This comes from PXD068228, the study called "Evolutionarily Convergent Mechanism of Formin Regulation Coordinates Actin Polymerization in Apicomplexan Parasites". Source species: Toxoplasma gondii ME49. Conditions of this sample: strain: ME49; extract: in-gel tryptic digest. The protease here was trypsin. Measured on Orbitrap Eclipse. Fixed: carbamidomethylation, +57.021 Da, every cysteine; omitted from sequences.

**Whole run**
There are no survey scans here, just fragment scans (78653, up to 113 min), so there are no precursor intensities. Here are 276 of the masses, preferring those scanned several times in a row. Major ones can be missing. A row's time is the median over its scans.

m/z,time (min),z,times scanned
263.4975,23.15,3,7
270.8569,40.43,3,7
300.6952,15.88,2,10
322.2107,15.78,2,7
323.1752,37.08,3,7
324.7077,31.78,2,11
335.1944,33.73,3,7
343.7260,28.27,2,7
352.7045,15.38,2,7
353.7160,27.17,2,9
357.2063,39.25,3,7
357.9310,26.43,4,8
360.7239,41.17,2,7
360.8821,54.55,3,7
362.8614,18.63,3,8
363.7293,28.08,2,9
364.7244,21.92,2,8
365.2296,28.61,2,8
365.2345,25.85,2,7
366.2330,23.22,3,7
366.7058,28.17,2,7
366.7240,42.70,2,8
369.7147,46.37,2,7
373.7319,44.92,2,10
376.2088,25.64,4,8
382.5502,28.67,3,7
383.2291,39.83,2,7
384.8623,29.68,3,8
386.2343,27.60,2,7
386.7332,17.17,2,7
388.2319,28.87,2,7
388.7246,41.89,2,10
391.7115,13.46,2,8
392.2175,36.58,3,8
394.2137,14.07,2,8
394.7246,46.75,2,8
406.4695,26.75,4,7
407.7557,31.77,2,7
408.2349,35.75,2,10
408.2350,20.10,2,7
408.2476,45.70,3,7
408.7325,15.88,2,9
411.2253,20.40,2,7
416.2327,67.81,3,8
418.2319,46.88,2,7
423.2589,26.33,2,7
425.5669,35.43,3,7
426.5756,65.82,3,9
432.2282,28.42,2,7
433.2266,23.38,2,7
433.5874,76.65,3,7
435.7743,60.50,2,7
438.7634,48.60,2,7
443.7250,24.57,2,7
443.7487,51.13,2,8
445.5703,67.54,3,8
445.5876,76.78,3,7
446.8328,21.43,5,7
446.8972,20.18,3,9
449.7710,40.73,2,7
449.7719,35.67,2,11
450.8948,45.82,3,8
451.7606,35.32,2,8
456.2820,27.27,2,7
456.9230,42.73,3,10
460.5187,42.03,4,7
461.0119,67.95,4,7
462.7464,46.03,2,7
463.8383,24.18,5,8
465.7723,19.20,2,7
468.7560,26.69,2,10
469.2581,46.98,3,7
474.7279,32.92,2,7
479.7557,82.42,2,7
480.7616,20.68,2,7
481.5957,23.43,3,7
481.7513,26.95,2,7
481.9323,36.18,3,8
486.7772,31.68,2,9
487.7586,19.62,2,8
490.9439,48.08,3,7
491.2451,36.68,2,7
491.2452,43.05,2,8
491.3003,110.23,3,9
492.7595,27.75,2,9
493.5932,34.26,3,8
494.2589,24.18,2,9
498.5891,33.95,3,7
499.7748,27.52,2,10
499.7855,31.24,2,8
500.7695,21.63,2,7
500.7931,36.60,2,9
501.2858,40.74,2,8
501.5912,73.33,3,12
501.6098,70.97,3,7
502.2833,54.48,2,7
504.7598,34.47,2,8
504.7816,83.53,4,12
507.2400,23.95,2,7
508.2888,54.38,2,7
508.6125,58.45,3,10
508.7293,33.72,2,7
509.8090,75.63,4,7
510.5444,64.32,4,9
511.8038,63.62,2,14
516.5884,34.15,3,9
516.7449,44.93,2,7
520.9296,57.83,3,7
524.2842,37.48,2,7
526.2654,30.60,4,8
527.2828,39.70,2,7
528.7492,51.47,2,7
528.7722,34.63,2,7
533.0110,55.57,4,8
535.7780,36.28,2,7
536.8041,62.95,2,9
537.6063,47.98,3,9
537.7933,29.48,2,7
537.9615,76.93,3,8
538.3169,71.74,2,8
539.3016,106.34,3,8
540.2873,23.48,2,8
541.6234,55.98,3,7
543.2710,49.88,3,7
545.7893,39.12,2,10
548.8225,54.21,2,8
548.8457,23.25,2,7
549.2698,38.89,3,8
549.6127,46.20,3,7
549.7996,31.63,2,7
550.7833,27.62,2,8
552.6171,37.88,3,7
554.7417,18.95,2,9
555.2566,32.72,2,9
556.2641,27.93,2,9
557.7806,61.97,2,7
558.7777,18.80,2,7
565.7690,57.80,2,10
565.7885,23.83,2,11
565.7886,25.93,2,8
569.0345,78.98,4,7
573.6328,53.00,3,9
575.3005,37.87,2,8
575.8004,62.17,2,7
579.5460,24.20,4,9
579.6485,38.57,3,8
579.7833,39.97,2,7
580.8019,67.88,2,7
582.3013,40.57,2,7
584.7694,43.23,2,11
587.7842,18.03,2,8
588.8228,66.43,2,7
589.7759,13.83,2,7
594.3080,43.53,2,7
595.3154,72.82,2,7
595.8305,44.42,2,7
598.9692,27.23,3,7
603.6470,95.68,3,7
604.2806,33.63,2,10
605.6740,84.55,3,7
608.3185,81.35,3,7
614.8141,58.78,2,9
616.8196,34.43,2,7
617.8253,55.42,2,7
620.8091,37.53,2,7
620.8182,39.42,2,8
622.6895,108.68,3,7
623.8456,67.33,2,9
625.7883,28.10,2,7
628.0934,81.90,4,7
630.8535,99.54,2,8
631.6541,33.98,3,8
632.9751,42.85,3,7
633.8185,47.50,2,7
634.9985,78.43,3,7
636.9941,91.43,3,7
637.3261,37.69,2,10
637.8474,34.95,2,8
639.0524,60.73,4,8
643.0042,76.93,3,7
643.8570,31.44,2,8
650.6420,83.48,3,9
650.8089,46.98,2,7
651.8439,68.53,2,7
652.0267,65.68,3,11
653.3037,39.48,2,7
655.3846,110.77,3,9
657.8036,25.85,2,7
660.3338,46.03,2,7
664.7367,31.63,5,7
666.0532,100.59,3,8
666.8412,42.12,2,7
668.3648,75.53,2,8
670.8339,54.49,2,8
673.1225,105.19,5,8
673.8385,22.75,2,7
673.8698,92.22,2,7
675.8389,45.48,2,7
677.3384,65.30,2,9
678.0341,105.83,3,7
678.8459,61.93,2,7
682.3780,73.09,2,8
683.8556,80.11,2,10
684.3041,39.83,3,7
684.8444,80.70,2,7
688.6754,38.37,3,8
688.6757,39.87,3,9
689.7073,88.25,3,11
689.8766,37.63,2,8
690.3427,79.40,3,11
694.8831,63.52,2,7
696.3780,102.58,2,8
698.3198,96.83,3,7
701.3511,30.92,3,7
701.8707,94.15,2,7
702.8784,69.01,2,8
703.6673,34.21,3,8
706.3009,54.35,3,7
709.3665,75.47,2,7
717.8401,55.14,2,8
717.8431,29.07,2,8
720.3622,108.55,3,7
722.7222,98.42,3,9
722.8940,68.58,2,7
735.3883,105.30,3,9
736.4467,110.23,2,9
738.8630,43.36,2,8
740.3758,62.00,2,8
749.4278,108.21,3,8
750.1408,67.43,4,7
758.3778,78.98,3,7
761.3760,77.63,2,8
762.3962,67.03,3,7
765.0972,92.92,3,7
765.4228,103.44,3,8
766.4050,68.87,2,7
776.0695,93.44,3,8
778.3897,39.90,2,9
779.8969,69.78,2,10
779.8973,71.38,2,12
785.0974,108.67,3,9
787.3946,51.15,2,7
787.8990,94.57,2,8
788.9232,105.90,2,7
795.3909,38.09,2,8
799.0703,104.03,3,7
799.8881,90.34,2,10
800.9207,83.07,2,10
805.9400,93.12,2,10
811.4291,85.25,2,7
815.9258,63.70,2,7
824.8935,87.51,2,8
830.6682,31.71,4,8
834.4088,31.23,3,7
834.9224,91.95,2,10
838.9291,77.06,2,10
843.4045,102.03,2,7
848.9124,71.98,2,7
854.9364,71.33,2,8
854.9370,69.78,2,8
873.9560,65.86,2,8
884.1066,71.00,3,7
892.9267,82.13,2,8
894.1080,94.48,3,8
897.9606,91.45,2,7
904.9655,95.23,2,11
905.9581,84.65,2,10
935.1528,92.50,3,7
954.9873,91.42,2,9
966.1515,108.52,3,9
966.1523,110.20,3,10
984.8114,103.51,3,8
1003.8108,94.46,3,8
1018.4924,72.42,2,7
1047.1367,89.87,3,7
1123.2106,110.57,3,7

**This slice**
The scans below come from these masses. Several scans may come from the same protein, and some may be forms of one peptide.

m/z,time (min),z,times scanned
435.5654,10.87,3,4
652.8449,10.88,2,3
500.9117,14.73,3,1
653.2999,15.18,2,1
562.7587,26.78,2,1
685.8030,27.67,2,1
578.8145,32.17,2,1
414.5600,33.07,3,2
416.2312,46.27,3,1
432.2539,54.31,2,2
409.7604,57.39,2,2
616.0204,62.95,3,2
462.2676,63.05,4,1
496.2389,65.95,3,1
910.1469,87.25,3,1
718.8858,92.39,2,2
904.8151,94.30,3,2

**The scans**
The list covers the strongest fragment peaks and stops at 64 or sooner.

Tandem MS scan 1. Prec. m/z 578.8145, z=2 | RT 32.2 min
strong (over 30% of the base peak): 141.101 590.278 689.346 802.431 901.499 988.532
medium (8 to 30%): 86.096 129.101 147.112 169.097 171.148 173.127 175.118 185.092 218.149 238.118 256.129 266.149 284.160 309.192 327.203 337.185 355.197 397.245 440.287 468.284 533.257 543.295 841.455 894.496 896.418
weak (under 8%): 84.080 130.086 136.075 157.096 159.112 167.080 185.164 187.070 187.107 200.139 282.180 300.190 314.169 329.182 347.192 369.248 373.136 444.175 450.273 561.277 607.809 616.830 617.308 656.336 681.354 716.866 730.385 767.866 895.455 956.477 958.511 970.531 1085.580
ID: APSVLVGGEEAK
Match probability: 0.99
From: Signal peptidase (TGME49_214090, S8EZH5)
Peak labels:
  147.11 y1
  218.15 y2
  347.19 y3
  533.26 y5
  590.28 y6
  689.35 y7
  802.43 y8
  901.50 y9
  988.53 y10
  1085.58 y11
  543.30 y11++
  169.10 b2
  256.13 b3
  355.20 b4
  468.28 b5
  129.10 y1-H2O
  130.09 y1-NH3
  200.14 y2-H2O
  329.18 y3-H2O
  238.12 b3-H2O
  337.19 b4-H2O
  450.27 b5-H2O
  141.10 a2
  327.20 a4
  440.29 a5
  157.10 internal VG
  159.11 internal SV-CO
  167.08 internal PS-H2O
  185.09 internal PS
  187.07 internal GE
  187.11 internal SV
  266.15 internal PSV-H2O
  282.18 internal SVL-H2O
  284.16 internal PSV
  300.19 internal SVL
  369.25 internal VLVG
  373.14 internal GGEE
  397.25 internal PSVL
  84.08 immonium K-NH3
  86.10 immonium L/I

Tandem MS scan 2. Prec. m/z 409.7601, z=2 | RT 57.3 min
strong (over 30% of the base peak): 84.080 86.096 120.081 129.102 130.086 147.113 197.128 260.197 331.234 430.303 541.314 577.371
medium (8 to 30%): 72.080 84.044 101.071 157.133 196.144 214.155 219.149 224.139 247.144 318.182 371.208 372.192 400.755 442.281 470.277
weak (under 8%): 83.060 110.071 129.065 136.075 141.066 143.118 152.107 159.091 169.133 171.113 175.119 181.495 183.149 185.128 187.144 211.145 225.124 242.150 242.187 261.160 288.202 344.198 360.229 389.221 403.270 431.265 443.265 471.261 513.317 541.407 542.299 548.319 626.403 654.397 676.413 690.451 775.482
ID: QLFVALK
Match probability: 0.99
From: non-specific serine/threonine protein kinase (TGME49_313180, S8GC60)
Peak labels:
  147.11 y1
  260.20 y2
  331.23 y3
  430.30 y4
  577.37 y5
  690.45 y6
  242.15 b2
  389.22 b3
  129.10 y1-H2O
  130.09 y1-NH3
  242.19 y2-H2O
  224.14 b2-H2O
  225.12 b2-NH3
  371.21 b3-H2O
  372.19 b3-NH3
  470.28 b4-H2O
  471.26 b4-NH3
  541.31 b5-H2O
  542.30 b5-NH3
  654.40 b6-H2O
  101.07 a1
  214.16 a2
  400.76 prec-H2O++
  143.12 internal VA-CO
  157.13 internal AL-CO
  171.11 internal VA
  185.13 internal AL
  219.15 internal FV-CO
  247.14 internal FV
  261.16 internal LF
  318.18 internal FVA
  360.23 internal LFV
  431.27 internal LFVA
  72.08 immonium V
  84.04 immonium Q-NH3
  84.08 immonium K-NH3
  86.10 immonium L/I
  120.08 immonium F

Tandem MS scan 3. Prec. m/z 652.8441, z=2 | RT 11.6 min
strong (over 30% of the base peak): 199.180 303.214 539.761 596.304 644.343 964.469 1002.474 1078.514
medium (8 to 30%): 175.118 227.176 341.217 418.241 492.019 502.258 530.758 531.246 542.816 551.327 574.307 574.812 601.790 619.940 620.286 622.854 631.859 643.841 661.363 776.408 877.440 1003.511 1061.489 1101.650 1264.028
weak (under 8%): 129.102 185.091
ID: LLNSTDKDDKR
Match probability: 0.99
From: non-specific serine/threonine protein kinase (TGME49_313180, S8GC60)
Peak labels:
  175.12 y1
  303.21 y2
  418.24 y3
  661.36 y5
  877.44 y7
  964.47 y8
  1078.51 y9
  539.76 y9++
  596.30 y10++
  227.18 b2
  341.22 b3
  1002.47 b9
  1061.49 y9-NH3
  530.76 y9-H2O++
  531.25 y9-NH3++
  199.18 a2
  643.84 prec-H2O++
  644.34 prec-H2O++ M+1

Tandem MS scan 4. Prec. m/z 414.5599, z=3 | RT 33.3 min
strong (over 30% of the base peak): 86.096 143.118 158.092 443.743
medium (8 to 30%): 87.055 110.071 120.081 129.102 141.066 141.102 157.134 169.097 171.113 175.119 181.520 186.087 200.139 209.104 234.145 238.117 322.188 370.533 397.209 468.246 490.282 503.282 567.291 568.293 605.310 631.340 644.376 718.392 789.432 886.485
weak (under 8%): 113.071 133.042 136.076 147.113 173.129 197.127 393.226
ID: GLNAPAIHAYSK
Match probability: 0.99
From: non-specific serine/threonine protein kinase (TGME49_313180, S8GC60)
Peak labels:
  147.11 y1
  234.15 y2
  397.21 y3
  468.25 y4
  605.31 y5
  718.39 y6
  789.43 y7
  886.49 y8
  443.74 y8++
  171.11 b2
  129.10 y1-H2O
  143.12 a2
  141.10 internal AP-CO
  158.09 internal NA-CO
  169.10 internal AP
  186.09 internal NA
  209.10 internal HA
  322.19 internal AIH
  393.23 internal AIHA
  490.28 internal PAIHA
  86.10 immonium L/I
  87.06 immonium N
  110.07 immonium H
  136.08 immonium Y

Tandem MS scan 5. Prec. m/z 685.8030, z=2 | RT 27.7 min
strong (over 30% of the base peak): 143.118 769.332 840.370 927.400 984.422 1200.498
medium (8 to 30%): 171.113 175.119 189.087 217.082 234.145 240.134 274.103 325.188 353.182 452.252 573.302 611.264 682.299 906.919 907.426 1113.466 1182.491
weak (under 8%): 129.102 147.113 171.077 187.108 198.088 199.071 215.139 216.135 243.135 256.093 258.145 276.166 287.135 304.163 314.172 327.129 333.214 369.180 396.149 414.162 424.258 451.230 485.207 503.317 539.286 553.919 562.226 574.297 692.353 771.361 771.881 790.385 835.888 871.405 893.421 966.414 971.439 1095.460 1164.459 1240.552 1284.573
ID: AVSEGSASACFER
Match probability: 0.99
From: Signal peptidase (TGME49_214090, S8EZH5)
Peak labels:
  175.12 y1
  304.16 y2
  451.23 y3
  611.26 y4
  682.30 y5
  769.33 y6
  840.37 y7
  927.40 y8
  984.42 y9
  1113.47 y10
  1200.50 y11
  171.11 b2
  258.15 b3
  287.14 y2-NH3
  966.41 y9-H2O
  1095.46 y10-H2O
  1182.49 y11-H2O
  240.13 b3-H2O
  369.18 b4-H2O
  143.12 a2
  187.11 internal VS
  189.09 internal SE-CO
  199.07 internal SE-H2O
  217.08 internal SE
  256.09 internal SEG-H2O
  274.10 internal SEG

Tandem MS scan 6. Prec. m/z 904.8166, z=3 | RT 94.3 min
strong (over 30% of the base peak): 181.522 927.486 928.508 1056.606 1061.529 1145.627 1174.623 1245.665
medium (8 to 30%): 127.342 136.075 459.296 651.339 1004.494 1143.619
ID: KPASASAGASVPASALTALGGLDMEALQK
Match probability: 0.60
From: non-specific serine/threonine protein kinase (TGME49_313180, S8GC60), if the peptide is right
Peak labels:
  459.30 y4
  1004.49 y9
  1061.53 y10
  1174.62 y11
  1245.67 y12
  927.49 b11

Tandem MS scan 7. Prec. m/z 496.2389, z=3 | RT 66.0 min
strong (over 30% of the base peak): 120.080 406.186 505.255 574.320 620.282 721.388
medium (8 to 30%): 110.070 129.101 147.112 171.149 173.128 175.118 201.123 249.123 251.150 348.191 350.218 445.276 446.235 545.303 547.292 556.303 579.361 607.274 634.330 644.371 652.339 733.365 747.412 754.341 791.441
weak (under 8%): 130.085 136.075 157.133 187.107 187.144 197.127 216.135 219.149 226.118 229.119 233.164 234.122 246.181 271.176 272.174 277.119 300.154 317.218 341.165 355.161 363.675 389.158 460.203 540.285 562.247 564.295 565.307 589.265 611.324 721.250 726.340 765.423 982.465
ID: SKEDFFLDVCAR
Match probability: 0.99
From: Signal peptidase (TGME49_214090, S8EZH5)
Peak labels:
  175.12 y1
  406.19 y3
  505.26 y4
  620.28 y5
  733.37 y6
  216.14 b2
  460.20 b4
  607.27 b5
  754.34 b6
  389.16 y3-NH3
  589.27 b5-H2O
  726.34 a6
  120.08 immonium F
Probable second peptide in the scan: LHVGSASLFEGAGLK [z=3] - y1 147.11, b2 251.15, y3 317.22, b3 350.22, y5 445.28, b6 565.31, y6 574.32, b7 652.34, y7 721.39, b8 765.42

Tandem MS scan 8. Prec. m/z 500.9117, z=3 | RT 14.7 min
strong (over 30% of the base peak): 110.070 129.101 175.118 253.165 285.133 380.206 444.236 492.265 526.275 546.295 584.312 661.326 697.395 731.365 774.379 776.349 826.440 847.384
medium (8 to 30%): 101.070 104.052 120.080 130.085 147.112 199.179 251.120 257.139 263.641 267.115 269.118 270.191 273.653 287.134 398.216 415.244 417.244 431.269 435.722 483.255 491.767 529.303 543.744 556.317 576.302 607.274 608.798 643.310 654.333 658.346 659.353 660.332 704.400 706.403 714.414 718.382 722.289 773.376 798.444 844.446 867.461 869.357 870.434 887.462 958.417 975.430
ID: HFLQQADDDRQK
Match probability: 0.99
From: Signal peptidase (TGME49_214090, S8EZH5)
Peak labels:
  147.11 y1
  431.27 y3
  546.30 y4
  273.65 y4++
  661.33 y5
  776.35 y6
  847.38 y7
  608.80 y10++
  285.13 b2
  398.22 b3
  526.28 b4
  263.64 b4++
  654.33 b5
  129.10 y1-H2O
  130.09 y1-NH3
  643.31 y5-H2O
  958.42 y8-NH3
  543.74 y9-NH3++
  380.21 b3-H2O
  257.14 a2
  101.07 immonium Q
  110.07 immonium H
  120.08 immonium F

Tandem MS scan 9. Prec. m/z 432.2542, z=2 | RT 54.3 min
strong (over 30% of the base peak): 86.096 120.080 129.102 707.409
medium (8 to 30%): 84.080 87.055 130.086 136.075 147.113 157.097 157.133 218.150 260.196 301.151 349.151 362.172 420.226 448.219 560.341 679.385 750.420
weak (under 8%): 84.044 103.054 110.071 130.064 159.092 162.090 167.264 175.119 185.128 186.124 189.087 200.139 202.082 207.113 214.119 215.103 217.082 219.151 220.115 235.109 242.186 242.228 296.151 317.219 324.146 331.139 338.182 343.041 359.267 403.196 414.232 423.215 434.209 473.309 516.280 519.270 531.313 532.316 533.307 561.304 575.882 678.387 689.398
ID: GVFSNVLK
Match probability: 0.99
From: non-specific serine/threonine protein kinase (TGME49_313180, S8GC60)
Peak labels:
  147.11 y1
  260.20 y2
  359.27 y3
  473.31 y4
  560.34 y5
  707.41 y6
  157.10 b2
  130.09 y1-NH3
  242.19 y2-H2O
  689.40 y6-H2O
  129.10 a2
  186.12 internal NV-CO
  202.08 internal SN
  207.11 internal FS-CO
  214.12 internal NV
  235.11 internal FS
  301.15 internal SNV
  331.14 internal FSN-H2O
  349.15 internal FSN
  414.23 internal SNVL
  448.22 internal VFSN
  84.08 immonium K-NH3
  86.10 immonium L/I
  87.06 immonium N
  120.08 immonium F

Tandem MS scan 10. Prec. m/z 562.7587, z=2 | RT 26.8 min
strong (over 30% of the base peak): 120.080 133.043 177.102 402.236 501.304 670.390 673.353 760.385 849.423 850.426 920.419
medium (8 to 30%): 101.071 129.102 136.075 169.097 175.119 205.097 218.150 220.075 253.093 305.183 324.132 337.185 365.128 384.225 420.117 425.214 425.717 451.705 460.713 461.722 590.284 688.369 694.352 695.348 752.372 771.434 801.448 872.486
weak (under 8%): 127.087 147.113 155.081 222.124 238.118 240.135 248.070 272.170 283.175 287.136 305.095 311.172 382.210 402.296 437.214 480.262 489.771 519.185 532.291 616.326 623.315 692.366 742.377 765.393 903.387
ID: GFCSGDVPSAK
Match probability: 0.99
From: Signal peptidase (TGME49_214090, S8EZH5)
Peak labels:
  147.11 y1
  218.15 y2
  305.18 y3
  402.24 y4
  501.30 y5
  616.33 y6
  673.35 y7
  760.39 y8
  920.42 y9
  460.71 y9++
  205.10 b2
  365.13 b3
  129.10 y1-H2O
  384.23 y4-H2O
  742.38 y8-H2O
  903.39 y9-NH3
  451.71 y9-H2O++
  177.10 a2
  220.08 internal CS-CO
  248.07 internal CS
  305.10 internal CSG
  420.12 internal CSGD
  120.08 immonium F
  133.04 immonium C(cam)
Probable second peptide in the scan: TGQPAPAAAAPGYQTQR [z=3] - y1 175.12, b3 287.14, b7 623.32, b8 694.35, y5 695.35, y6 752.37, b9 765.39, y7 849.42

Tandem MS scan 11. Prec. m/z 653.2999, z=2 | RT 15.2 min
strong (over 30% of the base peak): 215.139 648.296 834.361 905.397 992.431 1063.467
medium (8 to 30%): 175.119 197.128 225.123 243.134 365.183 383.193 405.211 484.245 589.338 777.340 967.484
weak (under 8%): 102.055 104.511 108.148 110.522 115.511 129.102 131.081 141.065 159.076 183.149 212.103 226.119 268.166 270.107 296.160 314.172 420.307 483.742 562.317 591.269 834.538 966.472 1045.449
ID: ELASAGEGGETER
Match probability: 0.99
From: Signal peptidase (TGME49_214090, S8EZH5)
Peak labels:
  175.12 y1
  405.21 y3
  591.27 y5
  648.30 y6
  777.34 y7
  834.36 y8
  905.40 y9
  992.43 y10
  1063.47 y11
  243.13 b2
  314.17 b3
  1045.45 y11-H2O
  225.12 b2-H2O
  296.16 b3-H2O
  383.19 b4-H2O
  102.06 a1
  215.14 a2
  131.08 internal AS-CO
  141.07 internal AS-H2O
  159.08 internal AS

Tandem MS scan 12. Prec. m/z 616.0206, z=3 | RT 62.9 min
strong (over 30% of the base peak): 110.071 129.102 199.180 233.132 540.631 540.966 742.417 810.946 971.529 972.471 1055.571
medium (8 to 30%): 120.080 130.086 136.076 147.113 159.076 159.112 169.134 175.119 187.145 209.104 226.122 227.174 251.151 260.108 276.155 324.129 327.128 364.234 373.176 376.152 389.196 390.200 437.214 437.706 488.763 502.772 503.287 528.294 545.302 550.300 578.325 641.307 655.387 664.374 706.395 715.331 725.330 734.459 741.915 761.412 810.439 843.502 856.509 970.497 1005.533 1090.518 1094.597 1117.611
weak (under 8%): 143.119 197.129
ID: IIHADLKPDNILLNEK
Match probability: 0.99
From: non-specific serine/threonine protein kinase (TGME49_313180, S8GC60)
Peak labels:
  147.11 y1
  276.16 y2
  390.20 y3
  503.29 y4
  843.50 y7
  1055.57 y9
  528.29 y9++
  706.40 y12++
  741.92 y13++
  810.44 y14++
  540.63 y14+++
  578.33 y15+++
  227.17 b2
  364.23 b3
  550.30 b5
  1117.61 b10
  129.10 y1-H2O
  130.09 y1-NH3
  373.18 y3-NH3
  199.18 a2
  324.13 internal HAD
  327.13 internal PDN
  437.21 internal IHAD
  110.07 immonium H
  540.97 y14+++ M+1

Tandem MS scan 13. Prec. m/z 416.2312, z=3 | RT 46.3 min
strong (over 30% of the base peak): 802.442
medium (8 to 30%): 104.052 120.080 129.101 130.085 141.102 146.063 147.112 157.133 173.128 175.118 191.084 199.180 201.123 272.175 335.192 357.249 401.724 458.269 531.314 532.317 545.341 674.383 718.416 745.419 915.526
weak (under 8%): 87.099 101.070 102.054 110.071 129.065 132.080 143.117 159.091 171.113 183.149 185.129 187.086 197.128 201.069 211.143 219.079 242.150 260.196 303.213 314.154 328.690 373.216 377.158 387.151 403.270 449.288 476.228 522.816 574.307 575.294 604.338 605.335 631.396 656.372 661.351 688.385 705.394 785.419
ID: MSLIGAEEIKR
Match probability: 0.99
From: Signal peptidase (TGME49_214090, S8EZH5)
Peak labels:
  175.12 y1
  303.21 y2
  545.34 y4
  674.38 y5
  745.42 y6
  373.22 y6++
  802.44 y7
  401.72 y7++
  915.53 y8
  458.27 y8++
  219.08 b2
  656.37 y5-H2O
  328.69 y5-H2O++
  785.42 y7-NH3
  201.07 b2-H2O
  314.15 b3-H2O
  191.08 a2
  101.07 internal GA-CO
  129.07 internal GA
  143.12 internal IG-CO
  171.11 internal IG
  173.13 internal SL-CO
  201.12 internal SL
  242.15 internal IGA
  387.15 internal GAEE
  102.05 immonium E
  104.05 immonium M

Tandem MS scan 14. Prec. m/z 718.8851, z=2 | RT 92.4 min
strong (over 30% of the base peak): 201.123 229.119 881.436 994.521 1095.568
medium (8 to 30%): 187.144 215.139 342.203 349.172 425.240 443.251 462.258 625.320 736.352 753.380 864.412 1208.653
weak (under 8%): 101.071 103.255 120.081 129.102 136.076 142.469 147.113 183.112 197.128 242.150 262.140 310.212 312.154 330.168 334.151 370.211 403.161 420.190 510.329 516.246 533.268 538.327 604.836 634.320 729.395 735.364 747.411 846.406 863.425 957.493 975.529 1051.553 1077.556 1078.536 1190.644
ID: DLLTLQQYLSDK
Match probability: 0.99
From: Signal peptidase (TGME49_214090, S8EZH5)
Peak labels:
  147.11 y1
  262.14 y2
  349.17 y3
  462.26 y4
  625.32 y5
  753.38 y6
  881.44 y7
  994.52 y8
  1095.57 y9
  1208.65 y10
  604.84 y10++
  229.12 b2
  342.20 b3
  443.25 b4
  129.10 y1-H2O
  735.36 y6-H2O
  736.35 y6-NH3
  863.43 y7-H2O
  864.41 y7-NH3
  1077.56 y9-H2O
  1078.54 y9-NH3
  1190.64 y10-H2O
  425.24 b4-H2O
  538.33 b5-H2O
  201.12 a2
  187.14 internal LT-CO
  197.13 internal LT-H2O
  215.14 internal LT
  242.15 internal LQ
  370.21 internal LQQ
  420.19 internal QQY
  101.07 immonium Q
  136.08 immonium Y

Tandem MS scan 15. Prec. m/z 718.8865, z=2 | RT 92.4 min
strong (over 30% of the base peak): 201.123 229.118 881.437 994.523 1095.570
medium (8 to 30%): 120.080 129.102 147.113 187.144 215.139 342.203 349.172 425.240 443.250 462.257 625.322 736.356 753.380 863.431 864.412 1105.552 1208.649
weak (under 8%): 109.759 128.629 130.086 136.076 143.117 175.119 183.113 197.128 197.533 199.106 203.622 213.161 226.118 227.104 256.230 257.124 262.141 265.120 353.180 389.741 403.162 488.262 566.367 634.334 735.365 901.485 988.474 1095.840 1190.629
Same precursor as scan 14 and at about the same time. Recurring here: scan 14's y3, y4, y5, y6, y7, y8, y9 and y10.
ID: DLLTLQQYLSDK
Match probability: 0.99
From: Signal peptidase (TGME49_214090, S8EZH5)
Peak labels:
  147.11 y1
  262.14 y2
  349.17 y3
  462.26 y4
  625.32 y5
  753.38 y6
  881.44 y7
  994.52 y8
  1095.57 y9
  1208.65 y10
  229.12 b2
  342.20 b3
  443.25 b4
  129.10 y1-H2O
  130.09 y1-NH3
  735.37 y6-H2O
  736.36 y6-NH3
  863.43 y7-H2O
  864.41 y7-NH3
  425.24 b4-H2O
  201.12 a2
  187.14 internal LT-CO
  197.13 internal LT-H2O
  215.14 internal LT
  257.12 internal QQ
  136.08 immonium Y

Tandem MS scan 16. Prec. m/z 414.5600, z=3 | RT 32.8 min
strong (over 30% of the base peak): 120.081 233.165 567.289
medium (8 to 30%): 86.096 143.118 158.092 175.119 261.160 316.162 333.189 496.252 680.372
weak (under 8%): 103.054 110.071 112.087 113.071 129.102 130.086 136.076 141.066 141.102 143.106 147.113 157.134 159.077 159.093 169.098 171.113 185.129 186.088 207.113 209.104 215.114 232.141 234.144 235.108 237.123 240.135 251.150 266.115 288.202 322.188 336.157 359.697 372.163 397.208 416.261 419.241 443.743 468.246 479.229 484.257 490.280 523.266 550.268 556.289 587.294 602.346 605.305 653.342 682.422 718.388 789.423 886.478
Same precursor as scan 4. Shared peaks include scan 4's y2, y3, y4, y5, y6, y7, y8 and y8++.
ID: GLNAPAIHAYSK
Match probability: 0.99
From: non-specific serine/threonine protein kinase (TGME49_313180, S8GC60)
Peak labels:
  147.11 y1
  234.14 y2
  397.21 y3
  468.25 y4
  605.31 y5
  718.39 y6
  359.70 y6++
  789.42 y7
  886.48 y8
  443.74 y8++
  171.11 b2
  129.10 y1-H2O
  130.09 y1-NH3
  587.29 y5-H2O
  496.25 b10-NH3++
  143.12 a2
  240.14 internal APA
  322.19 internal AIH
  419.24 internal PAIH
  490.28 internal PAIHA
  653.34 internal PAIHAY
  86.10 immonium L/I
  110.07 immonium H
  136.08 immonium Y

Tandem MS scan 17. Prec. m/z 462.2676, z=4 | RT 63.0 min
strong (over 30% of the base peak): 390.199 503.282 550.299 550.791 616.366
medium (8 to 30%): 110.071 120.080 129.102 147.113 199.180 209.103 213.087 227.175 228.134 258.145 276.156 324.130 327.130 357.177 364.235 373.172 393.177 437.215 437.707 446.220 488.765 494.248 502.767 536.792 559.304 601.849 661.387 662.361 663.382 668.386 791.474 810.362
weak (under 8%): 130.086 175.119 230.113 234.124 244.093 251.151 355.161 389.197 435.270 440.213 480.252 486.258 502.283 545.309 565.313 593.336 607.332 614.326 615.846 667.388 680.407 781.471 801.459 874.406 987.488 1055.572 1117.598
The same neutral mass as scan 12, in a different charge state and at about the same time. Recurring here: that scan's b3, b5, b10, y1, y2, y3, y4 and y9.
ID: IIHADLKPDNILLNEK
Match probability: 0.99
From: non-specific serine/threonine protein kinase (TGME49_313180, S8GC60)
Peak labels:
  147.11 y1
  276.16 y2
  390.20 y3
  503.28 y4
  616.37 y5
  1055.57 y9
  227.18 b2
  364.24 b3
  435.27 b4
  550.30 b5
  663.38 b6
  791.47 b7
  502.28 b9++
  1117.60 b10
  559.30 b10++
  615.85 b11++
  129.10 y1-H2O
  130.09 y1-NH3
  258.15 y2-H2O
  373.17 y3-NH3
  486.26 y4-NH3
  550.79 b10-NH3++
  607.33 b11-NH3++
  199.18 a2
  209.10 internal HA
  213.09 internal PD
  228.13 internal NI
  244.09 internal NE
  251.15 internal IH
  324.13 internal HAD
  327.13 internal PDN
  357.18 internal LNE
  437.22 internal IHAD
  440.21 internal PDNI
  110.07 immonium H

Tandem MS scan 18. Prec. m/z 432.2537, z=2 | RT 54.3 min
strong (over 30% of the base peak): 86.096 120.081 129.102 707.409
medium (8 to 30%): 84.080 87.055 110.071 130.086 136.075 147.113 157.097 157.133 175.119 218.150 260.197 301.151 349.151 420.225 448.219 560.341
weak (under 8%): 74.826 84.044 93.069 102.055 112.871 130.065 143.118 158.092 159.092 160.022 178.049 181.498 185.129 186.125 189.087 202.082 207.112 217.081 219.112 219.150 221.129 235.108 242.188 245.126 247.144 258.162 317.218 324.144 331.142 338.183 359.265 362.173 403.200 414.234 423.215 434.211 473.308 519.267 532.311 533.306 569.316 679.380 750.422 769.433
Same precursor as scan 9 and at about the same time. Shared peaks include that scan's b2, y1, y2, y3, y4, y5 and y6.
ID: GVFSNVLK
Match probability: 0.99
From: non-specific serine/threonine protein kinase (TGME49_313180, S8GC60)
Peak labels:
  147.11 y1
  260.20 y2
  359.27 y3
  473.31 y4
  560.34 y5
  707.41 y6
  157.10 b2
  130.09 y1-NH3
  242.19 y2-H2O
  129.10 a2
  202.08 internal SN
  207.11 internal FS-CO
  219.15 internal VF-CO
  235.11 internal FS
  247.14 internal VF
  301.15 internal SNV
  331.14 internal FSN-H2O
  349.15 internal FSN
  414.23 internal SNVL
  448.22 internal VFSN
  84.08 immonium K-NH3
  86.10 immonium L/I
  87.06 immonium N
  120.08 immonium F

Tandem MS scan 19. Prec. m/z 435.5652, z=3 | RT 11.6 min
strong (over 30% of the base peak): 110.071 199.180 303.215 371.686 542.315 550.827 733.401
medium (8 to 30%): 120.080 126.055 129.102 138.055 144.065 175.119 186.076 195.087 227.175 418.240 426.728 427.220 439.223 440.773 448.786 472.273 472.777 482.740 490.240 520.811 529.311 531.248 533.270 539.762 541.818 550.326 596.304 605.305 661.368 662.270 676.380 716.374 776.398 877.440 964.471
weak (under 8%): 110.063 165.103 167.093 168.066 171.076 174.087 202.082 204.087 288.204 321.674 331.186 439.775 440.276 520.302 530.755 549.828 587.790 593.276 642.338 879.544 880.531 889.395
Same neutral mass as scan 3, in a different charge state and at about the same time. Shared peaks include that scan's y1, y2, y3, y5, y7, y8, y9++ and y10++.
ID: LLNSTDKDDKR
Match probability: 0.99
From: non-specific serine/threonine protein kinase (TGME49_313180, S8GC60)
Peak labels:
  175.12 y1
  303.22 y2
  418.24 y3
  533.27 y4
  661.37 y5
  331.19 y5++
  776.40 y6
  877.44 y7
  439.22 y7++
  964.47 y8
  482.74 y8++
  539.76 y9++
  596.30 y10++
  227.18 b2
  530.76 y9-H2O++
  531.25 y9-NH3++
  587.79 y10-NH3++
  199.18 a2

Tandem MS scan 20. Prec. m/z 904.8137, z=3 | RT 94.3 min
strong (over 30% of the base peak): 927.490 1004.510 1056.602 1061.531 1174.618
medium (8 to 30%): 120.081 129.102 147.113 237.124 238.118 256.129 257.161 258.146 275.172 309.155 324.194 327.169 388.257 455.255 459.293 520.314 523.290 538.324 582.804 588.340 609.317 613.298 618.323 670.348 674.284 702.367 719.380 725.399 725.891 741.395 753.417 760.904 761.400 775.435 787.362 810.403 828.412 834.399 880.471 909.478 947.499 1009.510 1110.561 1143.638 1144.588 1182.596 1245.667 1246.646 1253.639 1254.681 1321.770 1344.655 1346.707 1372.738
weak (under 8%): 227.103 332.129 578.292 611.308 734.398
ID: KPASASAGASVPASALTALGGLDMEALQK
Match probability: 0.99
From: non-specific serine/threonine protein kinase (TGME49_313180, S8GC60)
Peak labels:
  147.11 y1
  275.17 y2
  388.26 y3
  459.29 y4
  588.34 y5
  719.38 y6
  834.40 y7
  947.50 y8
  1004.51 y9
  1061.53 y10
  1174.62 y11
  1245.67 y12
  1346.71 y13
  455.26 b5
  670.35 b8
  741.40 b9
  828.41 b10
  927.49 b11
  1182.60 b14
  1253.64 b15
  734.40 b17++
  129.10 y1-H2O
  257.16 y2-H2O
  258.15 y2-NH3
  327.17 b8-NH3++
  810.40 b10-H2O
  909.48 b11-H2O
  582.80 b14-H2O++
  618.32 b15-H2O++
  725.40 b17-H2O++
  725.89 b17-NH3++
  760.90 b18-H2O++
  761.40 b18-NH3++
  238.12 internal PAS-H2O
  256.13 internal PAS
  332.13 internal MEA

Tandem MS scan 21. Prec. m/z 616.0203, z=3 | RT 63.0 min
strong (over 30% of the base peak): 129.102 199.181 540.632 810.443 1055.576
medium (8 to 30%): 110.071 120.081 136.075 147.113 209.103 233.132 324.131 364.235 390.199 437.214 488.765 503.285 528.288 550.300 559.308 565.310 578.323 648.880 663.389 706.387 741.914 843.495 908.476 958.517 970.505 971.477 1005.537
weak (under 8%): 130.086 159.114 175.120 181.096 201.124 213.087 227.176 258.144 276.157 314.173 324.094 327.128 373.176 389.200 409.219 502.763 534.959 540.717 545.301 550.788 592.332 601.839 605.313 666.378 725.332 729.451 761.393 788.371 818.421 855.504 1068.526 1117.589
Same precursor as scan 12 and at about the same time. Shared peaks include scan 12's y7, y9, y9++, y12++, y13++, y14++, y14+++ and y15+++.
ID: IIHADLKPDNILLNEK
Match probability: 0.99
From: non-specific serine/threonine protein kinase (TGME49_313180, S8GC60)
Peak labels:
  147.11 y1
  276.16 y2
  390.20 y3
  503.29 y4
  729.45 y6
  843.50 y7
  958.52 y8
  1055.58 y9
  528.29 y9++
  592.33 y10++
  648.88 y11++
  706.39 y12++
  741.91 y13++
  810.44 y14++
  540.63 y14+++
  578.32 y15+++
  227.18 b2
  364.24 b3
  550.30 b5
  663.39 b6
  1117.59 b10
  559.31 b10++
  129.10 y1-H2O
  130.09 y1-NH3
  258.14 y2-H2O
  373.18 y3-NH3
  550.79 b10-NH3++
  199.18 a2
  209.10 internal HA
  213.09 internal PD
  324.13 internal HAD
  327.13 internal PDN
  437.21 internal IHAD
  110.07 immonium H

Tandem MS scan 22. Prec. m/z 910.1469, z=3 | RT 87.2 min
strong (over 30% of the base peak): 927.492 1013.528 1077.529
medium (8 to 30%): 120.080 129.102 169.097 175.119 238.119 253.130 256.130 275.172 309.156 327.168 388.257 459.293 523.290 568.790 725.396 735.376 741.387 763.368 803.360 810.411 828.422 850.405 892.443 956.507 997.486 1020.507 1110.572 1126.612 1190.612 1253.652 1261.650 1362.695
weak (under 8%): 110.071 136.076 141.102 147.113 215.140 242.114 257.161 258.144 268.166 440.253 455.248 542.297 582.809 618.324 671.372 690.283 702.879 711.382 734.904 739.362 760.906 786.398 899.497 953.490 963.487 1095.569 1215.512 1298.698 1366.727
Relative to scan 20, the neutral mass is about 16.00 Da heavier. Shared peaks include that scan's b9, b10, b11, b15, y1, y2, y3 and y4. Moved by the same mass: that scan's y6 to 735.38, y7 to 850.41, y8 to 963.49, y9 to 1020.51, y10 to 1077.53.
ID: KPASASAGASVPASALTALGGLDM(ox)EALQK
Match probability: 0.99
From: non-specific serine/threonine protein kinase (TGME49_313180, S8GC60)
Peak labels:
  147.11 y1
  275.17 y2
  388.26 y3
  459.29 y4
  735.38 y6
  850.41 y7
  963.49 y8
  1020.51 y9
  1077.53 y10
  1190.61 y11
  1261.65 y12
  1362.70 y13
  542.30 b6
  741.39 b9
  828.42 b10
  927.49 b11
  1253.65 b15
  1366.73 b16
  129.10 y1-H2O
  257.16 y2-H2O
  258.14 y2-NH3
  671.37 y6-CH4SO
  786.40 y7-CH4SO
  956.51 y9-CH4SO
  1013.53 y10-CH4SO
  1126.61 y11-CH4SO
  1298.70 y13-CH4SO
  327.17 b8-NH3++
  810.41 b10-H2O
  455.25 b11-H2O++
  582.81 b14-H2O++
  618.32 b15-H2O++
  725.40 b17-H2O++
  760.91 b18-H2O++
  899.50 a11
  141.10 internal PA-CO
  169.10 internal PA
  215.14 internal LT
  238.12 internal PAS-H2O
  256.13 internal PAS
  268.17 internal VPA
  440.25 internal PASAL

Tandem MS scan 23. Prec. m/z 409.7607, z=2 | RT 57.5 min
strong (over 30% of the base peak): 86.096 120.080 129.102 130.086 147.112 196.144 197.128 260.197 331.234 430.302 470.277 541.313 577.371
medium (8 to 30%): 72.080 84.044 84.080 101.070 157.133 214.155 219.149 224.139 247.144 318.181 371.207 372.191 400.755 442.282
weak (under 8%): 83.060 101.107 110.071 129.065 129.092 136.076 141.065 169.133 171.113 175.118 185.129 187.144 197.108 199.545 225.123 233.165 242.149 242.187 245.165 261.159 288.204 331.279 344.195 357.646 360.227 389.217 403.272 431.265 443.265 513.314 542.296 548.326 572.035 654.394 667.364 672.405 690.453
The same precursor as scan 2 and at about the same time. Shared peaks include that scan's b2, b3, y1, y2, y3, y4, y5 and y6.
ID: QLFVALK
Match probability: 0.99
From: non-specific serine/threonine protein kinase (TGME49_313180, S8GC60)
Peak labels:
  147.11 y1
  260.20 y2
  331.23 y3
  430.30 y4
  577.37 y5
  690.45 y6
  242.15 b2
  389.22 b3
  672.41 b6
  129.10 y1-H2O
  130.09 y1-NH3
  242.19 y2-H2O
  224.14 b2-H2O
  225.12 b2-NH3
  371.21 b3-H2O
  372.19 b3-NH3
  470.28 b4-H2O
  541.31 b5-H2O
  542.30 b5-NH3
  654.39 b6-H2O
  101.07 a1
  214.16 a2
  400.76 prec-H2O++
  157.13 internal AL-CO
  171.11 internal VA
  185.13 internal AL
  219.15 internal FV-CO
  233.17 internal LF-CO
  247.14 internal FV
  261.16 internal LF
  318.18 internal FVA
  360.23 internal LFV
  431.27 internal LFVA
  72.08 immonium V
  84.04 immonium Q-NH3
  84.08 immonium K-NH3
  86.10 immonium L/I
  101.11 immonium K
  120.08 immonium F

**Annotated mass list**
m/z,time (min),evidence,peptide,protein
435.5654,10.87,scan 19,LLNSTDKDDKR,non-specific serine/threonine protein kinase (S8GC60)
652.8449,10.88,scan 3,LLNSTDKDDKR,non-specific serine/threonine protein kinase (S8GC60)
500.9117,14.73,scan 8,HFLQQADDDRQK,Signal peptidase (S8EZH5)
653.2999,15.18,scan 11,ELASAGEGGETER,Signal peptidase (S8EZH5)
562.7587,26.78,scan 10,GFCSGDVPSAK,Signal peptidase (S8EZH5)
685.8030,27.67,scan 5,AVSEGSASACFER,Signal peptidase (S8EZH5)
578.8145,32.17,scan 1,APSVLVGGEEAK,Signal peptidase (S8EZH5)
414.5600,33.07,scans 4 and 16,GLNAPAIHAYSK,non-specific serine/threonine protein kinase (S8GC60)
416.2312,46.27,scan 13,MSLIGAEEIKR,Signal peptidase (S8EZH5)
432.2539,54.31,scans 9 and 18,GVFSNVLK,non-specific serine/threonine protein kinase (S8GC60)
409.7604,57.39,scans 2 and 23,QLFVALK,non-specific serine/threonine protein kinase (S8GC60)
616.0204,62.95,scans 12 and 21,IIHADLKPDNILLNEK,non-specific serine/threonine protein kinase (S8GC60)
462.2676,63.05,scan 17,IIHADLKPDNILLNEK,non-specific serine/threonine protein kinase (S8GC60)
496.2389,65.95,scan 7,SKEDFFLDVCAR,Signal peptidase (S8EZH5)
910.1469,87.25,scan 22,KPASASAGASVPASALTALGGLDM(ox)EALQK,non-specific serine/threonine protein kinase (S8GC60)
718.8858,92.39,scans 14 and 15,DLLTLQQYLSDK,Signal peptidase (S8EZH5)
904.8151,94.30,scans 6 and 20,KPASASAGASVPASALTALGGLDMEALQK,non-specific serine/threonine protein kinase (S8GC60)

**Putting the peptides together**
- Scans 1, 5, 7, 8, 10, 11, 13, 14 and 15: 8 peptides of Signal peptidase (TGME49_214090, S8EZH5). These scans cover residues 1288-1299, 1462-1484, 1508-1520, 1529-1553, 1684-1694 and 1799-1810 of its 1859 residues.
- Scans 2, 3, 4, 9, 12, 16, 17, 18, 19, 20, 21, 22 and 23: 6 peptides of non-specific serine/threonine protein kinase (TGME49_313180, S8GC60). These scans cover residues 447-475, 577-584, 618-628, 666-684 and 691-706 of its 928 residues. Scan 6 may belong here too.